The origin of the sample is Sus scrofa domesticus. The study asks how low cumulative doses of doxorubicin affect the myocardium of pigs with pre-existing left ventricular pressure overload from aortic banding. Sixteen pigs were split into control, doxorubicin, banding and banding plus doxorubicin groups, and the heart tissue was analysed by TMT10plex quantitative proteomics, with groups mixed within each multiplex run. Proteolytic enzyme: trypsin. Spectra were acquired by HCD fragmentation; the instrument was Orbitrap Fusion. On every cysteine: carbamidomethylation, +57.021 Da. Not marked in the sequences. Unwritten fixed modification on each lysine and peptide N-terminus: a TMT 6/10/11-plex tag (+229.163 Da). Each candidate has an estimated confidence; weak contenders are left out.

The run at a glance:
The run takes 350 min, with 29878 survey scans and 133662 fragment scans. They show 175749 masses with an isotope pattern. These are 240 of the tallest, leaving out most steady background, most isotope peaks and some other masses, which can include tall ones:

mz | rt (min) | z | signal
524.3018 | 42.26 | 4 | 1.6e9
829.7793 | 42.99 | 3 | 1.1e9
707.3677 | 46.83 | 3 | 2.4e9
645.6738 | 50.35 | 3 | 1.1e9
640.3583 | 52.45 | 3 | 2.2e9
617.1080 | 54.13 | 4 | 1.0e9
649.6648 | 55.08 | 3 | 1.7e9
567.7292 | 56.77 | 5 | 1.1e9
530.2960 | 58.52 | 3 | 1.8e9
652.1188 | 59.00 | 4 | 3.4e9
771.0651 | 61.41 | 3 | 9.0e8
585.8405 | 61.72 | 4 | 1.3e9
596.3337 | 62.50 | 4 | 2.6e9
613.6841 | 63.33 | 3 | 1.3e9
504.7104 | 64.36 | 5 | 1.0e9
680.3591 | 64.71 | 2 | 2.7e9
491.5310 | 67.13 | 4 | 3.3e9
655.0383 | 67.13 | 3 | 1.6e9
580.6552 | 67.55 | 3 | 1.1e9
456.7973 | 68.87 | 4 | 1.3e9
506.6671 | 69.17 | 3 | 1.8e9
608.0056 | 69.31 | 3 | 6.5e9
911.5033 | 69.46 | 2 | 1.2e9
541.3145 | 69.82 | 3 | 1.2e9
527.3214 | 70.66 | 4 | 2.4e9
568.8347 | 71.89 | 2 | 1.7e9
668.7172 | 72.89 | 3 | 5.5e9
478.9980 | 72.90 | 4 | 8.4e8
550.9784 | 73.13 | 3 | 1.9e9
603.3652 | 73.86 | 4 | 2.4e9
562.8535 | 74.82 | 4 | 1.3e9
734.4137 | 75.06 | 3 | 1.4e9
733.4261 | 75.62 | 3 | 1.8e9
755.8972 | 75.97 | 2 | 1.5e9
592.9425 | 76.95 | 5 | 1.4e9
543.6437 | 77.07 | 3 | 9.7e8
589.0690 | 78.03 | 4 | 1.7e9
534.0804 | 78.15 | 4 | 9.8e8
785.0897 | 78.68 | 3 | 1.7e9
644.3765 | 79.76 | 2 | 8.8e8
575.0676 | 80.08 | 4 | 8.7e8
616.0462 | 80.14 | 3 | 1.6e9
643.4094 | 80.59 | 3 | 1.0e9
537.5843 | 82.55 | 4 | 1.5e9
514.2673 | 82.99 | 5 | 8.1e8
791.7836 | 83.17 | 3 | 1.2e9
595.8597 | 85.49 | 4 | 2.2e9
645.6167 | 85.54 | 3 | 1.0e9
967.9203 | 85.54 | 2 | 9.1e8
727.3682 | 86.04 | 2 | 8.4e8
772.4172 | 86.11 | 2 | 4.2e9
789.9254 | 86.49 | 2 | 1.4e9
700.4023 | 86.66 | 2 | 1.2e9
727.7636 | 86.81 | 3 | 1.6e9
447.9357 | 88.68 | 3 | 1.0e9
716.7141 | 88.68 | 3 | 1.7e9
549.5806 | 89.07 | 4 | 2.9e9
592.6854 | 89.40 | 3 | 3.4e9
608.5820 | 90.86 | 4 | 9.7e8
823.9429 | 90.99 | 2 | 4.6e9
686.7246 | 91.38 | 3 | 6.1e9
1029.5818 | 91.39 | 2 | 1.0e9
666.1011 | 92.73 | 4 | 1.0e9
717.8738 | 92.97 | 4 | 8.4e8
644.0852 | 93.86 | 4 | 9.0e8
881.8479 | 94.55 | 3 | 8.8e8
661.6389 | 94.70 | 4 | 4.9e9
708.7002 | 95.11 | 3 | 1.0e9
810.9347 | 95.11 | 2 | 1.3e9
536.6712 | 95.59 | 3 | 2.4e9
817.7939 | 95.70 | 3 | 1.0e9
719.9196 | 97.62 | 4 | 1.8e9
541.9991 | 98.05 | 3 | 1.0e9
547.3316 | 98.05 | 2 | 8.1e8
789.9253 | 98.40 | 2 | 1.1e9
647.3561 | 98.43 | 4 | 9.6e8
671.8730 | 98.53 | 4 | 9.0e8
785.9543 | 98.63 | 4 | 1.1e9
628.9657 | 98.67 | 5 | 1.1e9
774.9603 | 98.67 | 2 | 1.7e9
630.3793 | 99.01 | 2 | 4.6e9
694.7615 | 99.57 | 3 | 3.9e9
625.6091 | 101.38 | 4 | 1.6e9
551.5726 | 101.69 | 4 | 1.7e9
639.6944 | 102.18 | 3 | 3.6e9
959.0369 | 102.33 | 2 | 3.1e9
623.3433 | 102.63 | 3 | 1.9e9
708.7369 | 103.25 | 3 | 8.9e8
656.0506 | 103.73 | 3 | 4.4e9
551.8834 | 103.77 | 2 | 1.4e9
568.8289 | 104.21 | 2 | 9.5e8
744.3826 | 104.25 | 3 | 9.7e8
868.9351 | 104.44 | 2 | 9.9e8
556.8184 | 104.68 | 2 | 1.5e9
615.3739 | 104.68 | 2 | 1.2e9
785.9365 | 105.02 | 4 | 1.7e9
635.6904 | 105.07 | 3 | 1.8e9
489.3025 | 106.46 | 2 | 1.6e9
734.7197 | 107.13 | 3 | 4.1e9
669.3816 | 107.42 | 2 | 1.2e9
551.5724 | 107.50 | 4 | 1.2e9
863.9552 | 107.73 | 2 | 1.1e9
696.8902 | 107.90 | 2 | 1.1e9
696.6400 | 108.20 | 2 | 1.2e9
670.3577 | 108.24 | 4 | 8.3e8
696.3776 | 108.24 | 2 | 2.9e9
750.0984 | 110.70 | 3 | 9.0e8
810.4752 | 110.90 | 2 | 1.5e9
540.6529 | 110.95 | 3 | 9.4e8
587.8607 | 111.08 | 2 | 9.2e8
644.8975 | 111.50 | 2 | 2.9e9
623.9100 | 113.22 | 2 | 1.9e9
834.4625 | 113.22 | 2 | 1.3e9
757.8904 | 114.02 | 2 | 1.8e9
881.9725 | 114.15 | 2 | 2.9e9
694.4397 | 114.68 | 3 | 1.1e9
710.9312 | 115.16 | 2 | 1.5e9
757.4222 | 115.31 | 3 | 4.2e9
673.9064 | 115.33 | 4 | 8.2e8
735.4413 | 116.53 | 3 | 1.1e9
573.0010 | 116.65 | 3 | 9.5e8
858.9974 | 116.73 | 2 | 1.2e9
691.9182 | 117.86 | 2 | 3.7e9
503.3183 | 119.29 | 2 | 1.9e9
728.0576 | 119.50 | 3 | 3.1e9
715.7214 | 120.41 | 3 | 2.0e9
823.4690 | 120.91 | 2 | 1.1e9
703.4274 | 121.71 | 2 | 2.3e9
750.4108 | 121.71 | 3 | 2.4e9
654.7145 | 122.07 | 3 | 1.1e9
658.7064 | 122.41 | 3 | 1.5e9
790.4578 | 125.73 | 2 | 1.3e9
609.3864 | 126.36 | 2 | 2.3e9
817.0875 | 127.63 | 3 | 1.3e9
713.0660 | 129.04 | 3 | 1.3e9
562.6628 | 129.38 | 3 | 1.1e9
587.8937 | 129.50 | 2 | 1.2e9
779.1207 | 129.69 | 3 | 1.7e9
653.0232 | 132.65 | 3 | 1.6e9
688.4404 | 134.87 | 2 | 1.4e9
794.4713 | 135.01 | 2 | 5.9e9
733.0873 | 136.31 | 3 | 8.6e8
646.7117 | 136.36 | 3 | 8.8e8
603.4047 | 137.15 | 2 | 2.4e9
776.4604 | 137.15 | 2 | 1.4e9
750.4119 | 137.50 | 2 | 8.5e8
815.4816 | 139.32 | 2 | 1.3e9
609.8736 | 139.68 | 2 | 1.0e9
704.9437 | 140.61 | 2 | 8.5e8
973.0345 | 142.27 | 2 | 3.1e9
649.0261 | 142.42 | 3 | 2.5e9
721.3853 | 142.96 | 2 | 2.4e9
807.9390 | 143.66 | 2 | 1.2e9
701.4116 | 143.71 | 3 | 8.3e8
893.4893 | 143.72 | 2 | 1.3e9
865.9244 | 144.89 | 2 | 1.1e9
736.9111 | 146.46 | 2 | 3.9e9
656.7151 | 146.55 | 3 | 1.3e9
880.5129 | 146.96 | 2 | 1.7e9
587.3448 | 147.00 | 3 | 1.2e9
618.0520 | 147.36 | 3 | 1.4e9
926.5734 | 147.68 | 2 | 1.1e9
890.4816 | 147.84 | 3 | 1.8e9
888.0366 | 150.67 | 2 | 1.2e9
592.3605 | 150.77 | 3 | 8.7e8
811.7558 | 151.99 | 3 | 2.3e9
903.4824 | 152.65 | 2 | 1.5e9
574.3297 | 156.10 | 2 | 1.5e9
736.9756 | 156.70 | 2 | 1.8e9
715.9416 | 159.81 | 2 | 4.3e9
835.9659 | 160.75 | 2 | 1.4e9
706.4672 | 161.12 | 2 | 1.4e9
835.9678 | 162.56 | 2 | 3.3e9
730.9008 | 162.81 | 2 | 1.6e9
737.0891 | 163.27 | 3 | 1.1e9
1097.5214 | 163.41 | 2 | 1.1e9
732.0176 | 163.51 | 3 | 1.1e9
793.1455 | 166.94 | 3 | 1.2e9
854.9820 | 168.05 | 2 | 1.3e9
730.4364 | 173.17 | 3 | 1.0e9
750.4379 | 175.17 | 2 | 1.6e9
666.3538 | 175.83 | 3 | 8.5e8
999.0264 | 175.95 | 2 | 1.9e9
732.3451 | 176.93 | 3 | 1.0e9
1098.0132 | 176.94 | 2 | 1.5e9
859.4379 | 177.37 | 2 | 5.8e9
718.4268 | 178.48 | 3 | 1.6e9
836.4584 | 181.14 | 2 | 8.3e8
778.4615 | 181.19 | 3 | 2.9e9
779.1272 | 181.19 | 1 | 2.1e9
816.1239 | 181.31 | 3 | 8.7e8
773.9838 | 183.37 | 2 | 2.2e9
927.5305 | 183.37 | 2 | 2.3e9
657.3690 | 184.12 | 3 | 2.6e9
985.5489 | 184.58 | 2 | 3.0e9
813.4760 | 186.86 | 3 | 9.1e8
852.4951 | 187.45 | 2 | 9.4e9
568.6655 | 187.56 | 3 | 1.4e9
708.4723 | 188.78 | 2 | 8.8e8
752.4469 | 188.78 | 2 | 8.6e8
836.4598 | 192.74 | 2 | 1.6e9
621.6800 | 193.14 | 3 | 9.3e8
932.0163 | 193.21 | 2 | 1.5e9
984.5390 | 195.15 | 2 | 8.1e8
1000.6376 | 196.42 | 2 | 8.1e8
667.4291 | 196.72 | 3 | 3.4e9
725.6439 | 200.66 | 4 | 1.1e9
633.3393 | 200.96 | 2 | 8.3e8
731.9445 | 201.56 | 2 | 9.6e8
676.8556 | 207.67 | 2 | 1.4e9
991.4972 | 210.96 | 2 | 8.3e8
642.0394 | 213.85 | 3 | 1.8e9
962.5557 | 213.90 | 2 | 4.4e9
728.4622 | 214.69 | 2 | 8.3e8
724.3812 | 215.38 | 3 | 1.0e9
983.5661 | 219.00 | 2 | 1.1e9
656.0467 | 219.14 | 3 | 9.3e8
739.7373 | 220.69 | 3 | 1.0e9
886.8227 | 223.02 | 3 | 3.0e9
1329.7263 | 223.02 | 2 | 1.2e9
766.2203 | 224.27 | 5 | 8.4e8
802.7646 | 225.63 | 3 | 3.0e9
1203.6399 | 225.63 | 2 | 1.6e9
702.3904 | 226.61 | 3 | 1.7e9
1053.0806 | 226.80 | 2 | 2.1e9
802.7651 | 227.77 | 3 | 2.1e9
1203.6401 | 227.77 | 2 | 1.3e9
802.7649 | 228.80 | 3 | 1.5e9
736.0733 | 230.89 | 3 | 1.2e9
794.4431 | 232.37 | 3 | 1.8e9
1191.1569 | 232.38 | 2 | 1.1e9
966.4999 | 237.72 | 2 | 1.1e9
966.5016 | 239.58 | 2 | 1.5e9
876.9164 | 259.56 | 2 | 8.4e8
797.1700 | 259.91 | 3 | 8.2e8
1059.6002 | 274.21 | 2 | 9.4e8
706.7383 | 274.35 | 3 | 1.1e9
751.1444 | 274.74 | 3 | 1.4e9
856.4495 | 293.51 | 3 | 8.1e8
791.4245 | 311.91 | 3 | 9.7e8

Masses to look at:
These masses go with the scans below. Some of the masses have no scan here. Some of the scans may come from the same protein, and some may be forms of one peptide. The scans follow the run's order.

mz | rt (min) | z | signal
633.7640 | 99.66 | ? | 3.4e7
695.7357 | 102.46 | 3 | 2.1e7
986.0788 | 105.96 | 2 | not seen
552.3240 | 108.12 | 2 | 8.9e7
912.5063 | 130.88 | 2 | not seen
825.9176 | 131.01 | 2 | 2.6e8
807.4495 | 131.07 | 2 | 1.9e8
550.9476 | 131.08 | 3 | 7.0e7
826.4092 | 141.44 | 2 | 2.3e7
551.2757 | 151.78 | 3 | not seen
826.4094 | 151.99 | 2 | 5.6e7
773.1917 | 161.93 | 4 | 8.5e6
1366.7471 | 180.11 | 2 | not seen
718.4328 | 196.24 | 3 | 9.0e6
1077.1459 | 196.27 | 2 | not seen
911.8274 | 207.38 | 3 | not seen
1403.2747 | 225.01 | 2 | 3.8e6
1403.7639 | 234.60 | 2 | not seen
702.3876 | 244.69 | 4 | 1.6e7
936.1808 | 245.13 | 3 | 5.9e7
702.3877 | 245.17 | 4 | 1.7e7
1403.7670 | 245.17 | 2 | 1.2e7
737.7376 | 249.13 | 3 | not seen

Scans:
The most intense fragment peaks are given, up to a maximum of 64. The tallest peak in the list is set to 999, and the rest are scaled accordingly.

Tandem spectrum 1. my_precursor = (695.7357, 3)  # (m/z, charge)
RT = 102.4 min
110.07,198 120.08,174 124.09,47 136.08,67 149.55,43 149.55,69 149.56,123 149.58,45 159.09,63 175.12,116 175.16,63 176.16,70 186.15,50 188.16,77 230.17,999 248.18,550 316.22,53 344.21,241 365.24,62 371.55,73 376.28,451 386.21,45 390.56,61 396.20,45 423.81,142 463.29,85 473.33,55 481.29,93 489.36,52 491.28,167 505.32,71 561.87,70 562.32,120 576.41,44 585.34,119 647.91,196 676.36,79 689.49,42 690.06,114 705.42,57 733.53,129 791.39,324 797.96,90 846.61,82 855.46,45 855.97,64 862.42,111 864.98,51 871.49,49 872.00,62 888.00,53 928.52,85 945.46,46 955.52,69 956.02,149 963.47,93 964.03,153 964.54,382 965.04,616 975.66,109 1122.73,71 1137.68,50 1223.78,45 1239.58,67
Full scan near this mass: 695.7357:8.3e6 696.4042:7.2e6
Fragment annotation:
- Imm-F, 120.08
- cleaved tag, 230.17
- a1, 316.22
- b1, 344.21
- y1, 376.28
- y3++, 423.81
- a2, 463.29
- b2, 491.28
- y5++, 561.87
- b3, 562.32
- y7++, 647.91
- b4, 676.36
- p-NH3+++, 690.06
- y8++, 705.42
- y2, 733.53
- b5, 791.39
- y10++, 797.96
- y3, 846.61
- b11++, 855.46
- b11++ M+1, 855.97
- b6, 862.42
- y11++, 871.49
- y11++ M+1, 872.00
- b7-H2O, 945.46
- b7, 963.47
- y4, 975.66
- y5, 1122.73
- y6, 1223.78
- b9, 1239.58
Matches:
1) NFANDATFEIKK - near certain, 99%
From: a variant or close relative of Pyruvate dehydrogenase E1 component subunit alpha, somatic form, mitochondrial (PDHA1, P29804)

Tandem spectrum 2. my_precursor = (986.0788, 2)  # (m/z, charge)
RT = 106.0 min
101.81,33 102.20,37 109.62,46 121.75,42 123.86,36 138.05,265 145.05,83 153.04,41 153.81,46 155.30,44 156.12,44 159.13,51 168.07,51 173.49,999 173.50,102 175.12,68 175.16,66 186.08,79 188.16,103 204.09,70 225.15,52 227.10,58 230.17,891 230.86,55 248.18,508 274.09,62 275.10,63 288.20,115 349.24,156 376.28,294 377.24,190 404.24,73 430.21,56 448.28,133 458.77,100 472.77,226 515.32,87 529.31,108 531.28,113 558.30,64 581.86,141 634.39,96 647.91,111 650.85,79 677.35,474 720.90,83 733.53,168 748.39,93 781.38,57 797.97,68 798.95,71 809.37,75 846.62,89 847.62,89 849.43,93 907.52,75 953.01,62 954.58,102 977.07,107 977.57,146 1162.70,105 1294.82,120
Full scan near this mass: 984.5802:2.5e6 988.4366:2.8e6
Compared with scan 1, this peptide measures about 114.04 Da lighter. Recurring here: that scan's y1, y2, y3, y7++ and y10++. Moved by the same mass: scan 1's b2 to 377.24 (b1 here), b3 to 448.28 (b2 here), b5 to 677.35 (b4 here), b6 to 748.39 (b5 here), b7 to 849.43 (b6 here).
Fragment annotation:
- cleaved tag, 230.17
- a1, 349.24
- y1, 376.28
- b1, 377.24
- b2, 448.28
- y7++, 647.91
- b4, 677.35
- y2, 733.53
- b5, 748.39
- y10++, 797.97
- y3, 846.62
- y3 M+1, 847.62
- b6, 849.43
- p-H2O++, 977.07
- p-NH3++, 977.57
- y7, 1294.82
Matches:
1) FANDATFEIKK - near certain, 99%
From: Pyruvate dehydrogenase E1 component subunit alpha, somatic form, mitochondrial (PDHA1, P29804)

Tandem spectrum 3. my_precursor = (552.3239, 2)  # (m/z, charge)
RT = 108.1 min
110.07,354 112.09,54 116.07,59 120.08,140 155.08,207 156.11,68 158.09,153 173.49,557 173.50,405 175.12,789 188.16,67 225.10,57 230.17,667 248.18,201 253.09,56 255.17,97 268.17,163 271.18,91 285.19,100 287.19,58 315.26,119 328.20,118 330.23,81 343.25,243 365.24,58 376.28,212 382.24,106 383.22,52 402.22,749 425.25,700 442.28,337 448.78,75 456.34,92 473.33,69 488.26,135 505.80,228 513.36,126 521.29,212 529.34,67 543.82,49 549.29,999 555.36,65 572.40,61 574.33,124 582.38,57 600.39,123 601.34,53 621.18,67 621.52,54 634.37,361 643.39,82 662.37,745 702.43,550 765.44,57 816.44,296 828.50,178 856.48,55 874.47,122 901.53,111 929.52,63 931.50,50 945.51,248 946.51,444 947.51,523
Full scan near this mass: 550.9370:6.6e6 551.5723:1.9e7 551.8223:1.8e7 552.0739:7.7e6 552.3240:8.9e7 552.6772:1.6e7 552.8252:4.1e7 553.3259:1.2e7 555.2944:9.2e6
Fragment annotation:
- Imm-R-NH3, 112.09
- Imm-F, 120.08
- internal-PG, 155.08
- y1-NH3, 158.09
- y1, 175.12
- cleaved tag, 230.17
- internal-IPG, 268.17
- y2-NH3, 271.18
- b1, 287.19
- y3-NH3, 328.20
- b2, 402.22
- y4-NH3, 425.25
- y4, 442.28
- a3, 521.29
- b3, 549.29
- y5, 555.36
- a4, 634.37
- b4, 662.37
- y6, 702.43
- b6, 816.44
Matches:
1) GDFIPGLR - near certain, 99%
From: Pyruvate dehydrogenase E1 component subunit alpha, somatic form, mitochondrial (PDHA1, P29804)

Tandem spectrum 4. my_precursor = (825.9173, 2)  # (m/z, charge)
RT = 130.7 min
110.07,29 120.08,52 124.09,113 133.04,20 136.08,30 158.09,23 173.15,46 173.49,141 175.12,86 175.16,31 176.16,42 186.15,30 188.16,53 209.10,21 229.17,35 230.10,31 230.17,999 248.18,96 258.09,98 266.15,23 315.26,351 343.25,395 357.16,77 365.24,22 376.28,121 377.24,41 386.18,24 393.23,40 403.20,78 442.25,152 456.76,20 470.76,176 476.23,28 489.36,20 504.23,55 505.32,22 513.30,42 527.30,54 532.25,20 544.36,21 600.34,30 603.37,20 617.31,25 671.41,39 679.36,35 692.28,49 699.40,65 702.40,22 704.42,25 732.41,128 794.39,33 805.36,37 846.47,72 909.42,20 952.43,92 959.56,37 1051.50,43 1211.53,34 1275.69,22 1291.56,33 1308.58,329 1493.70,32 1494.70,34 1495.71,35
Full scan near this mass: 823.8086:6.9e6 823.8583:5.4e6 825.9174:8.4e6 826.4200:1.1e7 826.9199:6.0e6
Fragment annotation:
- Imm-F, 120.08
- Imm-C(cam), 133.04
- y1-NH3, 158.09
- y1, 175.12
- cleaved tag, 230.17
- a1, 315.26
- b1, 343.25
- internal-PCV, 357.16
- y3-NH3, 386.18
- y3, 403.20
- internal-PCVF, 504.23
- y4, 532.25
- b3, 600.34
- internal-PCVFI, 617.31
- a4, 671.41
- y5, 692.28
- b4, 699.40
- y6, 805.36
- b5, 846.47
- y7, 952.43
- b6, 959.56
- y8, 1051.50
- y9, 1211.53
- y10-NH3, 1291.56
- y10, 1308.58
Matches:
1) LPCVFICENNR - near certain, 99%
From: Pyruvate dehydrogenase E1 component subunit alpha, somatic form, mitochondrial (PDHA1, P29804)

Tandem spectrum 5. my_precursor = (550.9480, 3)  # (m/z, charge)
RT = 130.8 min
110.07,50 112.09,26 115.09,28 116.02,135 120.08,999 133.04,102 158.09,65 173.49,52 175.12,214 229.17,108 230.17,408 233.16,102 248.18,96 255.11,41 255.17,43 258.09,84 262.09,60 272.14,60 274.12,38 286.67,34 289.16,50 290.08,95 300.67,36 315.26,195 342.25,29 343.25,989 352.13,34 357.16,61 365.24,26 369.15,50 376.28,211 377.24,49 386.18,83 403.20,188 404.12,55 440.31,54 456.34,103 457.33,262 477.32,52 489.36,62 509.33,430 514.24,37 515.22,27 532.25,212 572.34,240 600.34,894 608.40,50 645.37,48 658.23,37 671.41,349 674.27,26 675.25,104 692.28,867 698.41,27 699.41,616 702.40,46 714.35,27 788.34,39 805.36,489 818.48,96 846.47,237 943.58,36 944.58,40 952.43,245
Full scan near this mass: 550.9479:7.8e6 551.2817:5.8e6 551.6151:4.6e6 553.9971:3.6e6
Same neutral mass as scan 4, in a different charge state and at about the same time. Recurring here: scan 4's b4, b5, y1, y3, y4, y5, y6 and y7.
Fragment annotation:
- Imm-R-NH3, 112.09
- Imm-F, 120.08
- Imm-C(cam), 133.04
- y1-NH3, 158.09
- y1, 175.12
- cleaved tag, 230.17
- internal-PC, 258.09
- internal-CE-CO, 262.09
- y2-NH3, 272.14
- internal-IC, 274.12
- y2, 289.16
- internal-CE, 290.08
- a1, 315.26
- b1, 343.25
- internal-PCV, 357.16
- y3-NH3, 386.18
- y3, 403.20
- internal-CEN, 404.12
- b2, 440.31
- y4-H2O, 514.24
- y4-NH3, 515.22
- y4, 532.25
- a3, 572.34
- b3, 600.34
- a4, 671.41
- y5-H2O, 674.27
- y5-NH3, 675.25
- y5, 692.28
- b4, 699.41
- y6-NH3, 788.34
- y6, 805.36
- a5, 818.48
- b5, 846.47
- y7, 952.43
Matches:
1) LPCVFICENNR - near certain, 99%
From: Pyruvate dehydrogenase E1 component subunit alpha, somatic form, mitochondrial (PDHA1, P29804)

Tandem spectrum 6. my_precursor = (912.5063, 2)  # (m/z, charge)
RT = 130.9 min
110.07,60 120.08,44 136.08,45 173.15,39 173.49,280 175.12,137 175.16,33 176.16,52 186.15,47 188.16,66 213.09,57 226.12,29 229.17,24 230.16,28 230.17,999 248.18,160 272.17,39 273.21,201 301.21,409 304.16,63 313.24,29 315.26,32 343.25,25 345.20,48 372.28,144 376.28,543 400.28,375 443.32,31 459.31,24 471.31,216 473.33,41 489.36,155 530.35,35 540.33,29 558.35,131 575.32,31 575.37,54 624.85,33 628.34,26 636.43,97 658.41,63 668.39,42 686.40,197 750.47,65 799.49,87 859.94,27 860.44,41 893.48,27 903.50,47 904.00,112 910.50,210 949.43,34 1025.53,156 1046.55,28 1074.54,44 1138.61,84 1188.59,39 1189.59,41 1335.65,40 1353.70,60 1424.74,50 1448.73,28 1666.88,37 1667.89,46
Fragment annotation:
- Imm-F, 120.08
- cleaved tag, 230.17
- a1, 273.21
- b1, 301.21
- a2, 372.28
- y1, 376.28
- b2, 400.28
- a3, 443.32
- b3, 471.31
- y2, 489.36
- a4, 530.35
- b4-H2O, 540.33
- b4, 558.35
- y3, 636.43
- a5, 658.41
- b5-H2O, 668.39
- b5, 686.40
- y4, 750.47
- b6, 799.49
- y5-NH3, 893.48
- p-H2O++, 903.50
- p-NH3++, 904.00
- y5, 910.50
- y6, 1025.53
- a8, 1046.55
- b8, 1074.54
- y7, 1138.61
- b9, 1188.59
- b9 M+1, 1189.59
- b10, 1335.65
- y9, 1353.70
- y10, 1424.74
- b11, 1448.73
Matches:
1) AVASQLDCNFLK - near certain, 99%
From: 26S proteasome regulatory subunit 10B (PSMC6, A0A8D0JAD6)

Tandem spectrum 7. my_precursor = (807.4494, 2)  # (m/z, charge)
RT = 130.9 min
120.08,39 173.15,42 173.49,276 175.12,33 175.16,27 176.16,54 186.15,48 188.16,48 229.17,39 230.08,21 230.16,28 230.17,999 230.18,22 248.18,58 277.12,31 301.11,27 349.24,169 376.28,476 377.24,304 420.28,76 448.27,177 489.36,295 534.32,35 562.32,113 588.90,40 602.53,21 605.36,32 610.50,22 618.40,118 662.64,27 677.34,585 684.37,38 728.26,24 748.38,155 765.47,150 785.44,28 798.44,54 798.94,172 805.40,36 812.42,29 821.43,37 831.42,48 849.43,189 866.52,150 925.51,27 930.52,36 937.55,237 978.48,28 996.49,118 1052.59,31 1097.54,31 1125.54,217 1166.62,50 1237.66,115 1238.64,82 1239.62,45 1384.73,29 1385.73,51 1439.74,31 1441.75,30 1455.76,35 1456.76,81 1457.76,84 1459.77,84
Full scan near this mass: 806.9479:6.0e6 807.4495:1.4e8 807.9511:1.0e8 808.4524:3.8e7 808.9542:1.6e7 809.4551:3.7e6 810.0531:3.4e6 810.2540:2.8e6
Relative to scan 2, the neutral mass is about 357.26 Da lighter. The peaks in common include scan 2's b1, b2, b4, b5, b6 and y1. Moved by the same mass: that scan's y3 to 489.36 (y2 here), y7 to 937.55 (y6 here).
Fragment annotation:
- Imm-F, 120.08
- internal-ND, 230.08
- cleaved tag, 230.17
- internal-FE, 277.12
- internal-AND, 301.11
- a1, 349.24
- y1, 376.28
- b1, 377.24
- a2, 420.28
- b2, 448.27
- y2, 489.36
- a3, 534.32
- b3, 562.32
- y3, 618.40
- b4, 677.34
- b5, 748.38
- y4, 765.47
- p-H2O++, 798.44
- p-NH3++, 798.94
- a6, 821.43
- b6-H2O, 831.42
- b6, 849.43
- y5, 866.52
- y6, 937.55
- b7-H2O, 978.48
- b7, 996.49
- y7, 1052.59
- b8, 1125.54
- y8, 1166.62
- y9, 1237.66
Matches:
1) FANDATFEIK - near certain, 99%
From: Pyruvate dehydrogenase E1 component subunit alpha, somatic form, mitochondrial (PDHA1, P29804)

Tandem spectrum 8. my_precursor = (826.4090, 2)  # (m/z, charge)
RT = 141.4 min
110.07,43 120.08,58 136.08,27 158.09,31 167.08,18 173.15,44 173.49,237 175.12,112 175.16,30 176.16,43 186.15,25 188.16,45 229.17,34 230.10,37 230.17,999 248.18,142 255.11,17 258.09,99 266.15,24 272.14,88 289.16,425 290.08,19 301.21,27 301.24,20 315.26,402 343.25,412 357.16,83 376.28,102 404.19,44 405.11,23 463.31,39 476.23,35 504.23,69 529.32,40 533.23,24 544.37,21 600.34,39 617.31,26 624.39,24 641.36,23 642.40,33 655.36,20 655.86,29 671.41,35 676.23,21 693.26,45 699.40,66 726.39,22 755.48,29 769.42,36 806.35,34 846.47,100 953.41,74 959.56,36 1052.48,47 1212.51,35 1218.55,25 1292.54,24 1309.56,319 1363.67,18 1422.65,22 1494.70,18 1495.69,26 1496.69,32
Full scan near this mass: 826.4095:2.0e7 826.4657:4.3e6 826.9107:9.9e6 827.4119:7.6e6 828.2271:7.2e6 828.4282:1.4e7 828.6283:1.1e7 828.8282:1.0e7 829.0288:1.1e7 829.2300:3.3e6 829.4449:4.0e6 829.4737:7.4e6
Against scan 5, the neutral mass is about 0.98 Da heavier. Shared peaks include that scan's b1, b3, b4, b5, y1 and y2. Shifted by that mass: scan 5's y3 to 404.19, y4 to 533.23, y5 to 693.26, y6 to 806.35, y7 to 953.41.
Fragment annotation:
- Imm-F, 120.08
- y1-NH3, 158.09
- y1, 175.12
- internal-PC-CO, 230.10
- cleaved tag, 230.17
- internal-PC, 258.09
- y2-NH3, 272.14
- y2, 289.16
- internal-CE, 290.08
- a1, 315.26
- b1, 343.25
- internal-PCV, 357.16
- y3, 404.19
- internal-CEN[Deamidated], 405.11
- internal-PCVF, 504.23
- y4, 533.23
- b3, 600.34
- internal-PCVFI, 617.31
- a4, 671.41
- y5-NH3, 676.23
- y5, 693.26
- b4, 699.40
- y6, 806.35
- b5, 846.47
- y7, 953.41
- b6, 959.56
- y8, 1052.48
- y9, 1212.51
- y10-NH3, 1292.54
- y10, 1309.56
- b9, 1363.67
Matches:
1) LPCVFICEN[Deamidated]NR - near certain, 99%
From: Pyruvate dehydrogenase E1 component subunit alpha, somatic form, mitochondrial (PDHA1, P29804)

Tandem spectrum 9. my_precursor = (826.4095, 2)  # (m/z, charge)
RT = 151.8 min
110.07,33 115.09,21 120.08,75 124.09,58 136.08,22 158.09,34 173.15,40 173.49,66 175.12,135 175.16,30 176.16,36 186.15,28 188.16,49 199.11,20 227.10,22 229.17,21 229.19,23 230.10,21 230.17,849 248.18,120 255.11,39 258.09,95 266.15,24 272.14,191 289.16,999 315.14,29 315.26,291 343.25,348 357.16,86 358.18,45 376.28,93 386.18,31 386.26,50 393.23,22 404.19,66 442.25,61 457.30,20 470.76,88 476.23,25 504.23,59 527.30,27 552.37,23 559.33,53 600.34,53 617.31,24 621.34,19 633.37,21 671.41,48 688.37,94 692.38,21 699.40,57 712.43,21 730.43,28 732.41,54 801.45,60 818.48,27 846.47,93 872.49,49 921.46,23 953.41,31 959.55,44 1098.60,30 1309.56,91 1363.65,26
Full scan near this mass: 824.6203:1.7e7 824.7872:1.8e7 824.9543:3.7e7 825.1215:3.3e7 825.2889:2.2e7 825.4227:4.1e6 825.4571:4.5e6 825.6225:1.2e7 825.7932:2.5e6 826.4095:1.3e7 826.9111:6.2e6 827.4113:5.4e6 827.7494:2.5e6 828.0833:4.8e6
The same precursor as scan 8, but 10 min later. Recurring here: that scan's b5, b6, b9, y1, y2, y3, y7 and y10.
Fragment annotation:
- Imm-F, 120.08
- y1-NH3, 158.09
- y1, 175.12
- internal-PC-CO, 230.10
- cleaved tag, 230.17
- internal-PC, 258.09
- y2-NH3, 272.14
- y2, 289.16
- a1, 315.26
- b1, 343.25
- internal-PCV, 357.16
- y3-H2O, 386.18
- y3, 404.19
- internal-PCVF, 504.23
- b3, 600.34
- internal-PCVFI, 617.31
- a4, 671.41
- b4, 699.40
- a5, 818.48
- b5, 846.47
- y7, 953.41
- b6, 959.55
- y10, 1309.56
- b9, 1363.65
Matches:
1) LPCVFICEN[Deamidated]NR - near certain, 99%
From: Pyruvate dehydrogenase E1 component subunit alpha, somatic form, mitochondrial (PDHA1, P29804)

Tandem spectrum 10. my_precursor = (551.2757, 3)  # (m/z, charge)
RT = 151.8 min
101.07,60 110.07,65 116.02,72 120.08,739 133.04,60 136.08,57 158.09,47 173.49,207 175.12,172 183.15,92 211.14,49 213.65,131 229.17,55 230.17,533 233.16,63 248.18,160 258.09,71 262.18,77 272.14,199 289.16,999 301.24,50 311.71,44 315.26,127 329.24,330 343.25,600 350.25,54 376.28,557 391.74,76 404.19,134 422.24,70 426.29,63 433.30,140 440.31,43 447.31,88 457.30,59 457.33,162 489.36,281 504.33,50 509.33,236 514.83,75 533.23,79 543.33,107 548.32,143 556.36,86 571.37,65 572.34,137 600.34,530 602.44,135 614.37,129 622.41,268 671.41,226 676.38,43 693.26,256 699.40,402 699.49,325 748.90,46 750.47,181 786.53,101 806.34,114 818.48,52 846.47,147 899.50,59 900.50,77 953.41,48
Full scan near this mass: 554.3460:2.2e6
Same neutral mass as scan 9, in a different charge state and at about the same time. Shared peaks include scan 9's b1, b3, b4, b5, y1, y2, y3 and y7.
Fragment annotation:
- Imm-F, 120.08
- Imm-C(cam), 133.04
- y1-NH3, 158.09
- y1, 175.12
- cleaved tag, 230.17
- internal-PC, 258.09
- y2-NH3, 272.14
- y2, 289.16
- a1, 315.26
- b1, 343.25
- y3, 404.19
- b2, 440.31
- y4, 533.23
- a3, 572.34
- b3, 600.34
- a4, 671.41
- y5, 693.26
- b4, 699.40
- y6, 806.34
- a5, 818.48
- b5, 846.47
- y7, 953.41
Matches:
1) LPCVFICEN[Deamidated]NR - near certain, 99%
From: Pyruvate dehydrogenase E1 component subunit alpha, somatic form, mitochondrial (PDHA1, P29804)

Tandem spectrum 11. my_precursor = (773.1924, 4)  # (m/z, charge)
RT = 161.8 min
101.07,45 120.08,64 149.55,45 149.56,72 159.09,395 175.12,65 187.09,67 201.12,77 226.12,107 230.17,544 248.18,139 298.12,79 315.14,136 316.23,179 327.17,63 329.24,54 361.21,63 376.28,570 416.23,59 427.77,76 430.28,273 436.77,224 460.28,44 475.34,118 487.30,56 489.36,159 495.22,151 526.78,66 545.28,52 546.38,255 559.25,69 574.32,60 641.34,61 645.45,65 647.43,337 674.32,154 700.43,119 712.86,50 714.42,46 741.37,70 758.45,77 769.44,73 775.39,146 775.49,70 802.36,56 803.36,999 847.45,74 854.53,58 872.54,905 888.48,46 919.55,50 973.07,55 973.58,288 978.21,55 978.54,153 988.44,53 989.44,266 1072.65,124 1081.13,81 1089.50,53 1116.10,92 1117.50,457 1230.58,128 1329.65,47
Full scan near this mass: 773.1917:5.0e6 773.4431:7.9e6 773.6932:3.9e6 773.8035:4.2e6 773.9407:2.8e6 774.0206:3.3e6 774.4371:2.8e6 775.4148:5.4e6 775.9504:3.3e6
Fragment annotation:
- cleaved tag, 230.17
- y3++, 316.23
- b1, 361.21
- y1, 376.28
- y5++, 430.28
- b2, 460.28
- b3, 574.32
- b5, 775.39
- b6, 888.48
- y12++, 973.07
- b16++, 1116.10
Matches:
1) MVNSNLASVEELKEIDVEVRK - very likely, 90%
From: Pyruvate dehydrogenase E1 component subunit alpha, somatic form, mitochondrial (PDHA1, P29804)

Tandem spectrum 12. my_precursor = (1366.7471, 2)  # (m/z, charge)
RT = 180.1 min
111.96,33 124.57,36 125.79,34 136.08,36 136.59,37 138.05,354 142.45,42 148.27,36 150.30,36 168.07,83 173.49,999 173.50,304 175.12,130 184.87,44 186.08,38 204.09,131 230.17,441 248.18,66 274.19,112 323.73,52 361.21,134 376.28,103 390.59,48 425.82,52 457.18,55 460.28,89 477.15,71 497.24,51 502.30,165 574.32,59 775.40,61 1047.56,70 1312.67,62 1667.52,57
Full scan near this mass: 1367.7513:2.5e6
Against scan 11, the neutral mass is about 357.26 Da lighter. Shared peaks include scan 11's b1, b2 and b3.
Fragment annotation:
- y1, 175.12
- cleaved tag, 230.17
- y2, 274.19
- b1, 361.21
- b2, 460.28
- y4, 502.30
- b3, 574.32
Matches:
1) MVNSNLASVEELKEIDVEVR - very likely, 90%
From: Pyruvate dehydrogenase E1 component subunit alpha, somatic form, mitochondrial (PDHA1, P29804)

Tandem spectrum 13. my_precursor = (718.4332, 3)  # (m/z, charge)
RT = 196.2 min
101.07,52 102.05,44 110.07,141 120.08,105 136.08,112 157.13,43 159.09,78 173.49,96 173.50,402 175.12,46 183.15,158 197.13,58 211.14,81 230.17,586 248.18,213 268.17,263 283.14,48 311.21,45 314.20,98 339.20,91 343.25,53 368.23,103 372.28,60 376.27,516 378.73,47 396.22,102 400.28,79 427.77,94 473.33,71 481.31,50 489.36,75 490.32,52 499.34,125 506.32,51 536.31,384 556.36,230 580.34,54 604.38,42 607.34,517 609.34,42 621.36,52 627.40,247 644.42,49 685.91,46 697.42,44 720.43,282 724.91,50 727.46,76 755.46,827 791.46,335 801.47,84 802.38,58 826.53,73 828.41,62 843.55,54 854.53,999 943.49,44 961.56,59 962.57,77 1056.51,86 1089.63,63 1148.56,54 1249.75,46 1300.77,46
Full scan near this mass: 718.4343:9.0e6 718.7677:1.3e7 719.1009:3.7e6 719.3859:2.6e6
Fragment annotation:
- Imm-Q, 101.07
- internal-PL-CO, 183.15
- internal-VP, 197.13
- internal-PL, 211.14
- cleaved tag, 230.17
- internal-PLG, 268.17
- internal-PLGA, 339.20
- a2, 372.28
- y1, 376.27
- internal-AQVP, 396.22
- b2, 400.28
- b3, 499.34
- y2, 536.31
- b4, 556.36
- y3, 607.34
- b5, 627.40
- y4, 720.43
- a6, 727.46
- b6, 755.46
- y5, 791.46
- a7, 826.53
- b7, 854.53
- y7, 961.56
- y9, 1089.63
- b12, 1249.75
Matches:
1) GIVGAQVPLGAGIALACK - near certain, 99%
From: Pyruvate dehydrogenase E1 component subunit alpha, somatic form, mitochondrial (PDHA1, P29804)

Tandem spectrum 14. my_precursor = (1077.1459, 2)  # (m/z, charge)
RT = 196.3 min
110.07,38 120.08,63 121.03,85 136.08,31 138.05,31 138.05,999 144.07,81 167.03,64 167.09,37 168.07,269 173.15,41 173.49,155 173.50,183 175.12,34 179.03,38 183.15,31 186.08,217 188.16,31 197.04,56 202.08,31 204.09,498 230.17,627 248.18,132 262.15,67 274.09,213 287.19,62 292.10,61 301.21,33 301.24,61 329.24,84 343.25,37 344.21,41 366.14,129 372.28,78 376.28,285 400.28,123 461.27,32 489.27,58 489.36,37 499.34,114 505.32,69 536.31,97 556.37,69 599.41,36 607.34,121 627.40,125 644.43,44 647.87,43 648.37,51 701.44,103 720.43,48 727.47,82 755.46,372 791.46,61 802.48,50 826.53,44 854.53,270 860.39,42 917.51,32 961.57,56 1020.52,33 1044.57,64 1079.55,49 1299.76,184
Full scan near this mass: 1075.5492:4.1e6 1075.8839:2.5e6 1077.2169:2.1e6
The same neutral mass as scan 13, at another charge and at about the same time. Shared peaks include scan 13's b6, b7, y1, y2, y3, y4, y5 and y7.
Fragment annotation:
- cleaved tag, 230.17
- b1, 287.19
- a2, 372.28
- y1, 376.28
- b2, 400.28
- b3, 499.34
- y2, 536.31
- b4, 556.37
- a5, 599.41
- y3, 607.34
- b5, 627.40
- y4, 720.43
- a6, 727.47
- b6, 755.46
- y5, 791.46
- a7, 826.53
- b7, 854.53
- y7, 961.57
- y11, 1299.76
Matches:
1) GIVGAQVPLGAGIALACK - near certain, 99%
From: Pyruvate dehydrogenase E1 component subunit alpha, somatic form, mitochondrial (PDHA1, P29804)

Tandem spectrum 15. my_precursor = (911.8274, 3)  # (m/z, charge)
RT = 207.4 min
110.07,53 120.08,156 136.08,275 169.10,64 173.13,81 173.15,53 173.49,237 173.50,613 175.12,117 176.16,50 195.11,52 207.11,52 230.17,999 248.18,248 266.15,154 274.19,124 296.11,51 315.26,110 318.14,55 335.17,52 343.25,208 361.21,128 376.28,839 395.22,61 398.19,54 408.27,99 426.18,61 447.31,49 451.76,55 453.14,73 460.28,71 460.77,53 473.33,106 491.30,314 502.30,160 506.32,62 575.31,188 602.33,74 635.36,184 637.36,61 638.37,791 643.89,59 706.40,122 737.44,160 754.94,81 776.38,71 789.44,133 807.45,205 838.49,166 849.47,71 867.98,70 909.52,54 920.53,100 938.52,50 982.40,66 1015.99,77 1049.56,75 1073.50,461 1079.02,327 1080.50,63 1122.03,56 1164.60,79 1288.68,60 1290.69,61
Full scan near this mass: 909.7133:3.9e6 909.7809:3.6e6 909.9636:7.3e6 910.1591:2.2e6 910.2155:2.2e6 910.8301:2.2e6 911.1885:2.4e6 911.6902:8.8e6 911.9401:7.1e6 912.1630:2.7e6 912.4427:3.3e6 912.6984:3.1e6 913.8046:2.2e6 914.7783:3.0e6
Relative to scan 12, this peptide measures about 0.98 Da heavier. Recurring here: that scan's b1, b2, y1, y2 and y4. Moved by the same mass: that scan's b3 to 575.31.
Fragment annotation:
- y1, 175.12
- cleaved tag, 230.17
- y2, 274.19
- b1, 361.21
- b2, 460.28
- y4, 502.30
- b3, 575.31
- b5, 776.38
Matches:
1) MVN[Deamidated]SNLASVEELKEIDVEVR - likely, 80%
2) none of these - long shot, 20%
From: Pyruvate dehydrogenase E1 component subunit alpha, somatic form, mitochondrial (PDHA1, P29804), if the peptide is right

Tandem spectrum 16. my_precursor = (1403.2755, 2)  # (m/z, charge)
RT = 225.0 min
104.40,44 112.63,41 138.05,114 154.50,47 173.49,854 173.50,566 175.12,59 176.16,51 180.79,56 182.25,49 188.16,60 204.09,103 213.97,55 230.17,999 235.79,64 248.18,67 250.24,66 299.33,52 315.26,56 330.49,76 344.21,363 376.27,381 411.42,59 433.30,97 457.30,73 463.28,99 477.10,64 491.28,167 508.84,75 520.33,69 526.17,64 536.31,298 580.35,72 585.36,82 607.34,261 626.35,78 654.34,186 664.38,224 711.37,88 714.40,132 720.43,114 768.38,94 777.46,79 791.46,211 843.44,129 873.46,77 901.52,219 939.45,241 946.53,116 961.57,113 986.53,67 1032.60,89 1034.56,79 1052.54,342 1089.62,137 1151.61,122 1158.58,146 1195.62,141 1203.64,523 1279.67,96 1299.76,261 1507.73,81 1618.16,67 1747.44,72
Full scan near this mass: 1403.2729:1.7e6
Against scan 13, this peptide measures about 652.26 Da heavier. Shared peaks include that scan's y1, y2, y3, y4, y5, y7 and y9. Shifted by that mass: that scan's b2 to 1052.54 (b8 here), b3 to 1151.61 (b9 here), b5 to 1279.67 (b11 here).
Fragment annotation:
- cleaved tag, 230.17
- b1, 344.21
- y1, 376.27
- a2, 463.28
- b2, 491.28
- y2, 536.31
- y3, 607.34
- a3, 626.35
- b3, 654.34
- b4, 711.37
- y4, 720.43
- b5, 768.38
- y5, 791.46
- b7, 939.45
- y7, 961.57
- y8, 1032.60
- b8, 1052.54
- y9, 1089.62
- b9, 1151.61
- b11, 1279.67
- y11, 1299.76
Matches:
1) NFYGGNGIVGAQVPLGAGIALACK - near certain, 99%
From: Pyruvate dehydrogenase E1 component subunit alpha, somatic form, mitochondrial (PDHA1, P29804)

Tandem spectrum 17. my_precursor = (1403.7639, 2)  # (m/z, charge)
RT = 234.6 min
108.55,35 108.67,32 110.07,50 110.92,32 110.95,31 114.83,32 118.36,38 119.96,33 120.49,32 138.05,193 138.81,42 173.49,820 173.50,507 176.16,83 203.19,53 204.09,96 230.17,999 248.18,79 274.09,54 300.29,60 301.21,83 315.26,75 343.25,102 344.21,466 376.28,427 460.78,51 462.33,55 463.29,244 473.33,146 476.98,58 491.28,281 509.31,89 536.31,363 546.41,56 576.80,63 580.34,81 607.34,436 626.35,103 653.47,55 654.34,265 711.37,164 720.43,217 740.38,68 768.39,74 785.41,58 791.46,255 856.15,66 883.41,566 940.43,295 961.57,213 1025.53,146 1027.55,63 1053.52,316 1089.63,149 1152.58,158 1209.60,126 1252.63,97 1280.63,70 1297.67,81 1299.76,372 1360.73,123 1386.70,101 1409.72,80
Compared with scan 16, the neutral mass is about 0.98 Da heavier. The peaks in common include scan 16's y1, y2, y3, y4, y5, y7, y9 and y11. Shifted by that mass: scan 16's b7 to 940.43, b8 to 1053.52, b9 to 1152.58.
Fragment annotation:
- cleaved tag, 230.17
- b1, 344.21
- y1, 376.28
- a2, 463.29
- b2, 491.28
- internal-PLGAGI, 509.31
- y2, 536.31
- y3, 607.34
- a3, 626.35
- b3, 654.34
- b4, 711.37
- y4, 720.43
- b5, 768.39
- y5, 791.46
- b6, 883.41
- b7, 940.43
- y7, 961.57
- a8, 1025.53
- b8, 1053.52
- y9, 1089.63
- b9, 1152.58
- b10, 1209.60
- y11, 1299.76
Matches:
1) NFYGGN[Deamidated]GIVGAQVPLGAGIALACK - near certain, 99%
From: Pyruvate dehydrogenase E1 component subunit alpha, somatic form, mitochondrial (PDHA1, P29804)

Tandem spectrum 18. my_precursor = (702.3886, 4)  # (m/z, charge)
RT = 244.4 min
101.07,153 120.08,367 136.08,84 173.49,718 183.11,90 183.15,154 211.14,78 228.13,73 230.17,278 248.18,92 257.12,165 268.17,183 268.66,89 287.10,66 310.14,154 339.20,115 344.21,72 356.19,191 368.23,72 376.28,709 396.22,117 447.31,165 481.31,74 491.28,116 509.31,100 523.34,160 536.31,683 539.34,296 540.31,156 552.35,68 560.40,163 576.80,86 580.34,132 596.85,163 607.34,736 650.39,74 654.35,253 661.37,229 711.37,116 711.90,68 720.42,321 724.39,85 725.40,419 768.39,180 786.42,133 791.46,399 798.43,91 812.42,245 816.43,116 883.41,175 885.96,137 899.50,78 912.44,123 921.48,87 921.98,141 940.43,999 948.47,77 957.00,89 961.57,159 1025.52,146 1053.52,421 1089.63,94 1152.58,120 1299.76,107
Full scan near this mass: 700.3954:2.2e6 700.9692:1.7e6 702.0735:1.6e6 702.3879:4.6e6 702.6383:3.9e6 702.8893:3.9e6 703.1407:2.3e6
Same neutral mass as scan 17, in a different charge state, but 10 min later. The peaks in common include scan 17's y1, y2, y3, y4, y5, y7, y9 and y11.
Fragment annotation:
- Imm-Q, 101.07
- Imm-F, 120.08
- Imm-Y, 136.08
- internal-PL-CO, 183.15
- internal-PL, 211.14
- internal-QV, 228.13
- cleaved tag, 230.17
- internal-GAQ, 257.12
- internal-PLG, 268.17
- y2++, 268.66
- internal-GGN[Deamidated]G, 287.10
- internal-PLGA, 339.20
- b1, 344.21
- internal-VGAQ, 356.19
- y1, 376.28
- internal-AQVP, 396.22
- b2, 491.28
- internal-PLGAGI, 509.31
- y2, 536.31
- y3, 607.34
- y11++, 650.39
- b4, 711.37
- y4, 720.42
- b5, 768.39
- y5, 791.46
- b6, 883.41
- a7, 912.44
- b7, 940.43
- y7, 961.57
- a8, 1025.52
- b8, 1053.52
- y9, 1089.63
- b9, 1152.58
- y11, 1299.76
Matches:
1) NFYGGN[Deamidated]GIVGAQVPLGAGIALACK - near certain, 99%
From: Pyruvate dehydrogenase E1 component subunit alpha, somatic form, mitochondrial (PDHA1, P29804)

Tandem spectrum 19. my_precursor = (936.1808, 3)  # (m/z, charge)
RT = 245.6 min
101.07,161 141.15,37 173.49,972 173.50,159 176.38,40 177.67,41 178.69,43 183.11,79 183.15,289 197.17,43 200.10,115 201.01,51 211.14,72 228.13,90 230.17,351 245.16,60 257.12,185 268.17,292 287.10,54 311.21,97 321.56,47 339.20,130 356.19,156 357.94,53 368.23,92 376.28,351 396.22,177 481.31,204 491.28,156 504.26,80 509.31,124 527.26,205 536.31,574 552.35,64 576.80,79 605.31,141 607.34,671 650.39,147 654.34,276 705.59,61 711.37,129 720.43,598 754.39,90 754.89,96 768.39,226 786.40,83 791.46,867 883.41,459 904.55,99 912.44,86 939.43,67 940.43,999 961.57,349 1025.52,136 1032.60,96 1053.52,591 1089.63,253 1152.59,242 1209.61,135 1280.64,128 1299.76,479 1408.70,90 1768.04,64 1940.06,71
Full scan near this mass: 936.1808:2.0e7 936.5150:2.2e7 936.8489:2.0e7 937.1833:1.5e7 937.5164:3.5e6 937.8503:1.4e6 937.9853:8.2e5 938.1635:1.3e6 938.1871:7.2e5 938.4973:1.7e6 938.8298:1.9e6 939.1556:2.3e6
The same neutral mass as scan 18, at another charge. The peaks in common include scan 18's y2, y3, y4, y5, y7, y9, y11 and y11++.
Fragment annotation:
- Imm-Q, 101.07
- internal-PL-CO, 183.15
- internal-AQ, 200.10
- internal-PL, 211.14
- internal-QV, 228.13
- cleaved tag, 230.17
- internal-GAQ, 257.12
- internal-PLG, 268.17
- internal-GGN[Deamidated]G, 287.10
- internal-PLGA, 339.20
- internal-VGAQ, 356.19
- y1, 376.28
- internal-AQVP, 396.22
- b2, 491.28
- internal-PLGAGI, 509.31
- y2, 536.31
- y3, 607.34
- y11++, 650.39
- b3, 654.34
- b4, 711.37
- y4, 720.43
- b5, 768.39
- y5, 791.46
- b6, 883.41
- y6, 904.55
- a7, 912.44
- b7, 940.43
- y7, 961.57
- a8, 1025.52
- y8, 1032.60
- b8, 1053.52
- y9, 1089.63
- b9, 1152.59
- b10, 1209.61
- b11, 1280.64
- y11, 1299.76
- b12, 1408.70
Matches:
1) NFYGGN[Deamidated]GIVGAQVPLGAGIALACK - near certain, 99%
From: Pyruvate dehydrogenase E1 component subunit alpha, somatic form, mitochondrial (PDHA1, P29804)

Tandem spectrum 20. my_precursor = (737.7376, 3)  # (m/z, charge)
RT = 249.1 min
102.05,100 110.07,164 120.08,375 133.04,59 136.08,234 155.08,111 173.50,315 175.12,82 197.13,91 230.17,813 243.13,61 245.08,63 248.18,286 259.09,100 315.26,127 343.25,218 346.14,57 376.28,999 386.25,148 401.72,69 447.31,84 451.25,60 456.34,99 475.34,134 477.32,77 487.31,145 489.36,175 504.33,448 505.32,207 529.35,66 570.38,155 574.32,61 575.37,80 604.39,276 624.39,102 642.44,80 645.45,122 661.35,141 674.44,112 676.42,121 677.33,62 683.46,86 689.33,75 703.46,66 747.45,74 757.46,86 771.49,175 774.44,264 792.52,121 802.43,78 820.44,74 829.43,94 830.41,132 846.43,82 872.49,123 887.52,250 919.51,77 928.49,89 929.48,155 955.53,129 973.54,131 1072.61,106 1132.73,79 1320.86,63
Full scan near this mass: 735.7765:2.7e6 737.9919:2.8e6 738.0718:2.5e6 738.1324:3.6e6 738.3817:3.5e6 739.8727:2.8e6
Fragment annotation:
- Imm-E, 102.05
- Imm-F, 120.08
- Imm-C(cam), 133.04
- cleaved tag, 230.17
- y1, 376.28
- y2-H2O, 487.31
- y2, 505.32
- b3, 529.35
- y3, 604.39
- b4, 642.44
- y9-H2O++, 661.35
- y4, 703.46
- b5, 757.46
- b6, 872.49
- b7-H2O, 955.53
- b7, 973.54
- b8, 1072.61
Matches:
1) VSLLDDTVFECVVEK - near certain, 99%
From: Protein 4.1 (A0A8D0T4P3)

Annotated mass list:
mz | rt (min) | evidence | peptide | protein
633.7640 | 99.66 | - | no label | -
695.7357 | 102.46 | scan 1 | NFANDATFEIKK | a variant or close relative of PDHA1
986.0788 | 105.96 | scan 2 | FANDATFEIKK | PDHA1
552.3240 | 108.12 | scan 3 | GDFIPGLR | PDHA1
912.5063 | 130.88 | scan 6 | AVASQLDCNFLK | PSMC6
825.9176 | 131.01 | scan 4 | LPCVFICENNR | PDHA1
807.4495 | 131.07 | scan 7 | FANDATFEIK | PDHA1
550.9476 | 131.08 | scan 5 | LPCVFICENNR | PDHA1
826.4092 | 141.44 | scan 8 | LPCVFICEN[Deamidated]NR | PDHA1
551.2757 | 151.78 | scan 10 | LPCVFICEN[Deamidated]NR | PDHA1
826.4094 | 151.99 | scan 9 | LPCVFICEN[Deamidated]NR | PDHA1
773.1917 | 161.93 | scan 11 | MVNSNLASVEELKEIDVEVRK | PDHA1
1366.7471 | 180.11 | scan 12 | MVNSNLASVEELKEIDVEVR | PDHA1
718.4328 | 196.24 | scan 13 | GIVGAQVPLGAGIALACK | PDHA1
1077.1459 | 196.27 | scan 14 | GIVGAQVPLGAGIALACK | PDHA1
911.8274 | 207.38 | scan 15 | MVN[Deamidated]SNLASVEELKEIDVEVR (uncertain) | PDHA1, if the peptide is right
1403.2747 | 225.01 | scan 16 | NFYGGNGIVGAQVPLGAGIALACK | PDHA1
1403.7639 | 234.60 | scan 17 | NFYGGN[Deamidated]GIVGAQVPLGAGIALACK | PDHA1
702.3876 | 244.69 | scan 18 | NFYGGN[Deamidated]GIVGAQVPLGAGIALACK | PDHA1
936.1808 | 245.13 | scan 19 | NFYGGN[Deamidated]GIVGAQVPLGAGIALACK | PDHA1
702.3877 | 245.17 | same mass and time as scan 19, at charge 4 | NFYGGN[Deamidated]GIVGAQVPLGAGIALACK | PDHA1
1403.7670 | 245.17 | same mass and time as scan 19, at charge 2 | NFYGGN[Deamidated]GIVGAQVPLGAGIALACK | PDHA1
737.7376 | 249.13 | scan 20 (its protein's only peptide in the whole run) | VSLLDDTVFECVVEK | Protein 4.1 (A0A8D0T4P3) (rests on one peptide)

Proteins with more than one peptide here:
- Scans 1, 2, 3, 4, 5, 7, 8, 9, 10, 11, 12, 13, 14, 16, 17, 18 and 19: 9 peptides of Pyruvate dehydrogenase E1 component subunit alpha, somatic form, mitochondrial (PDHA1, P29804) or of its close relatives. Scan 15 may belong here too.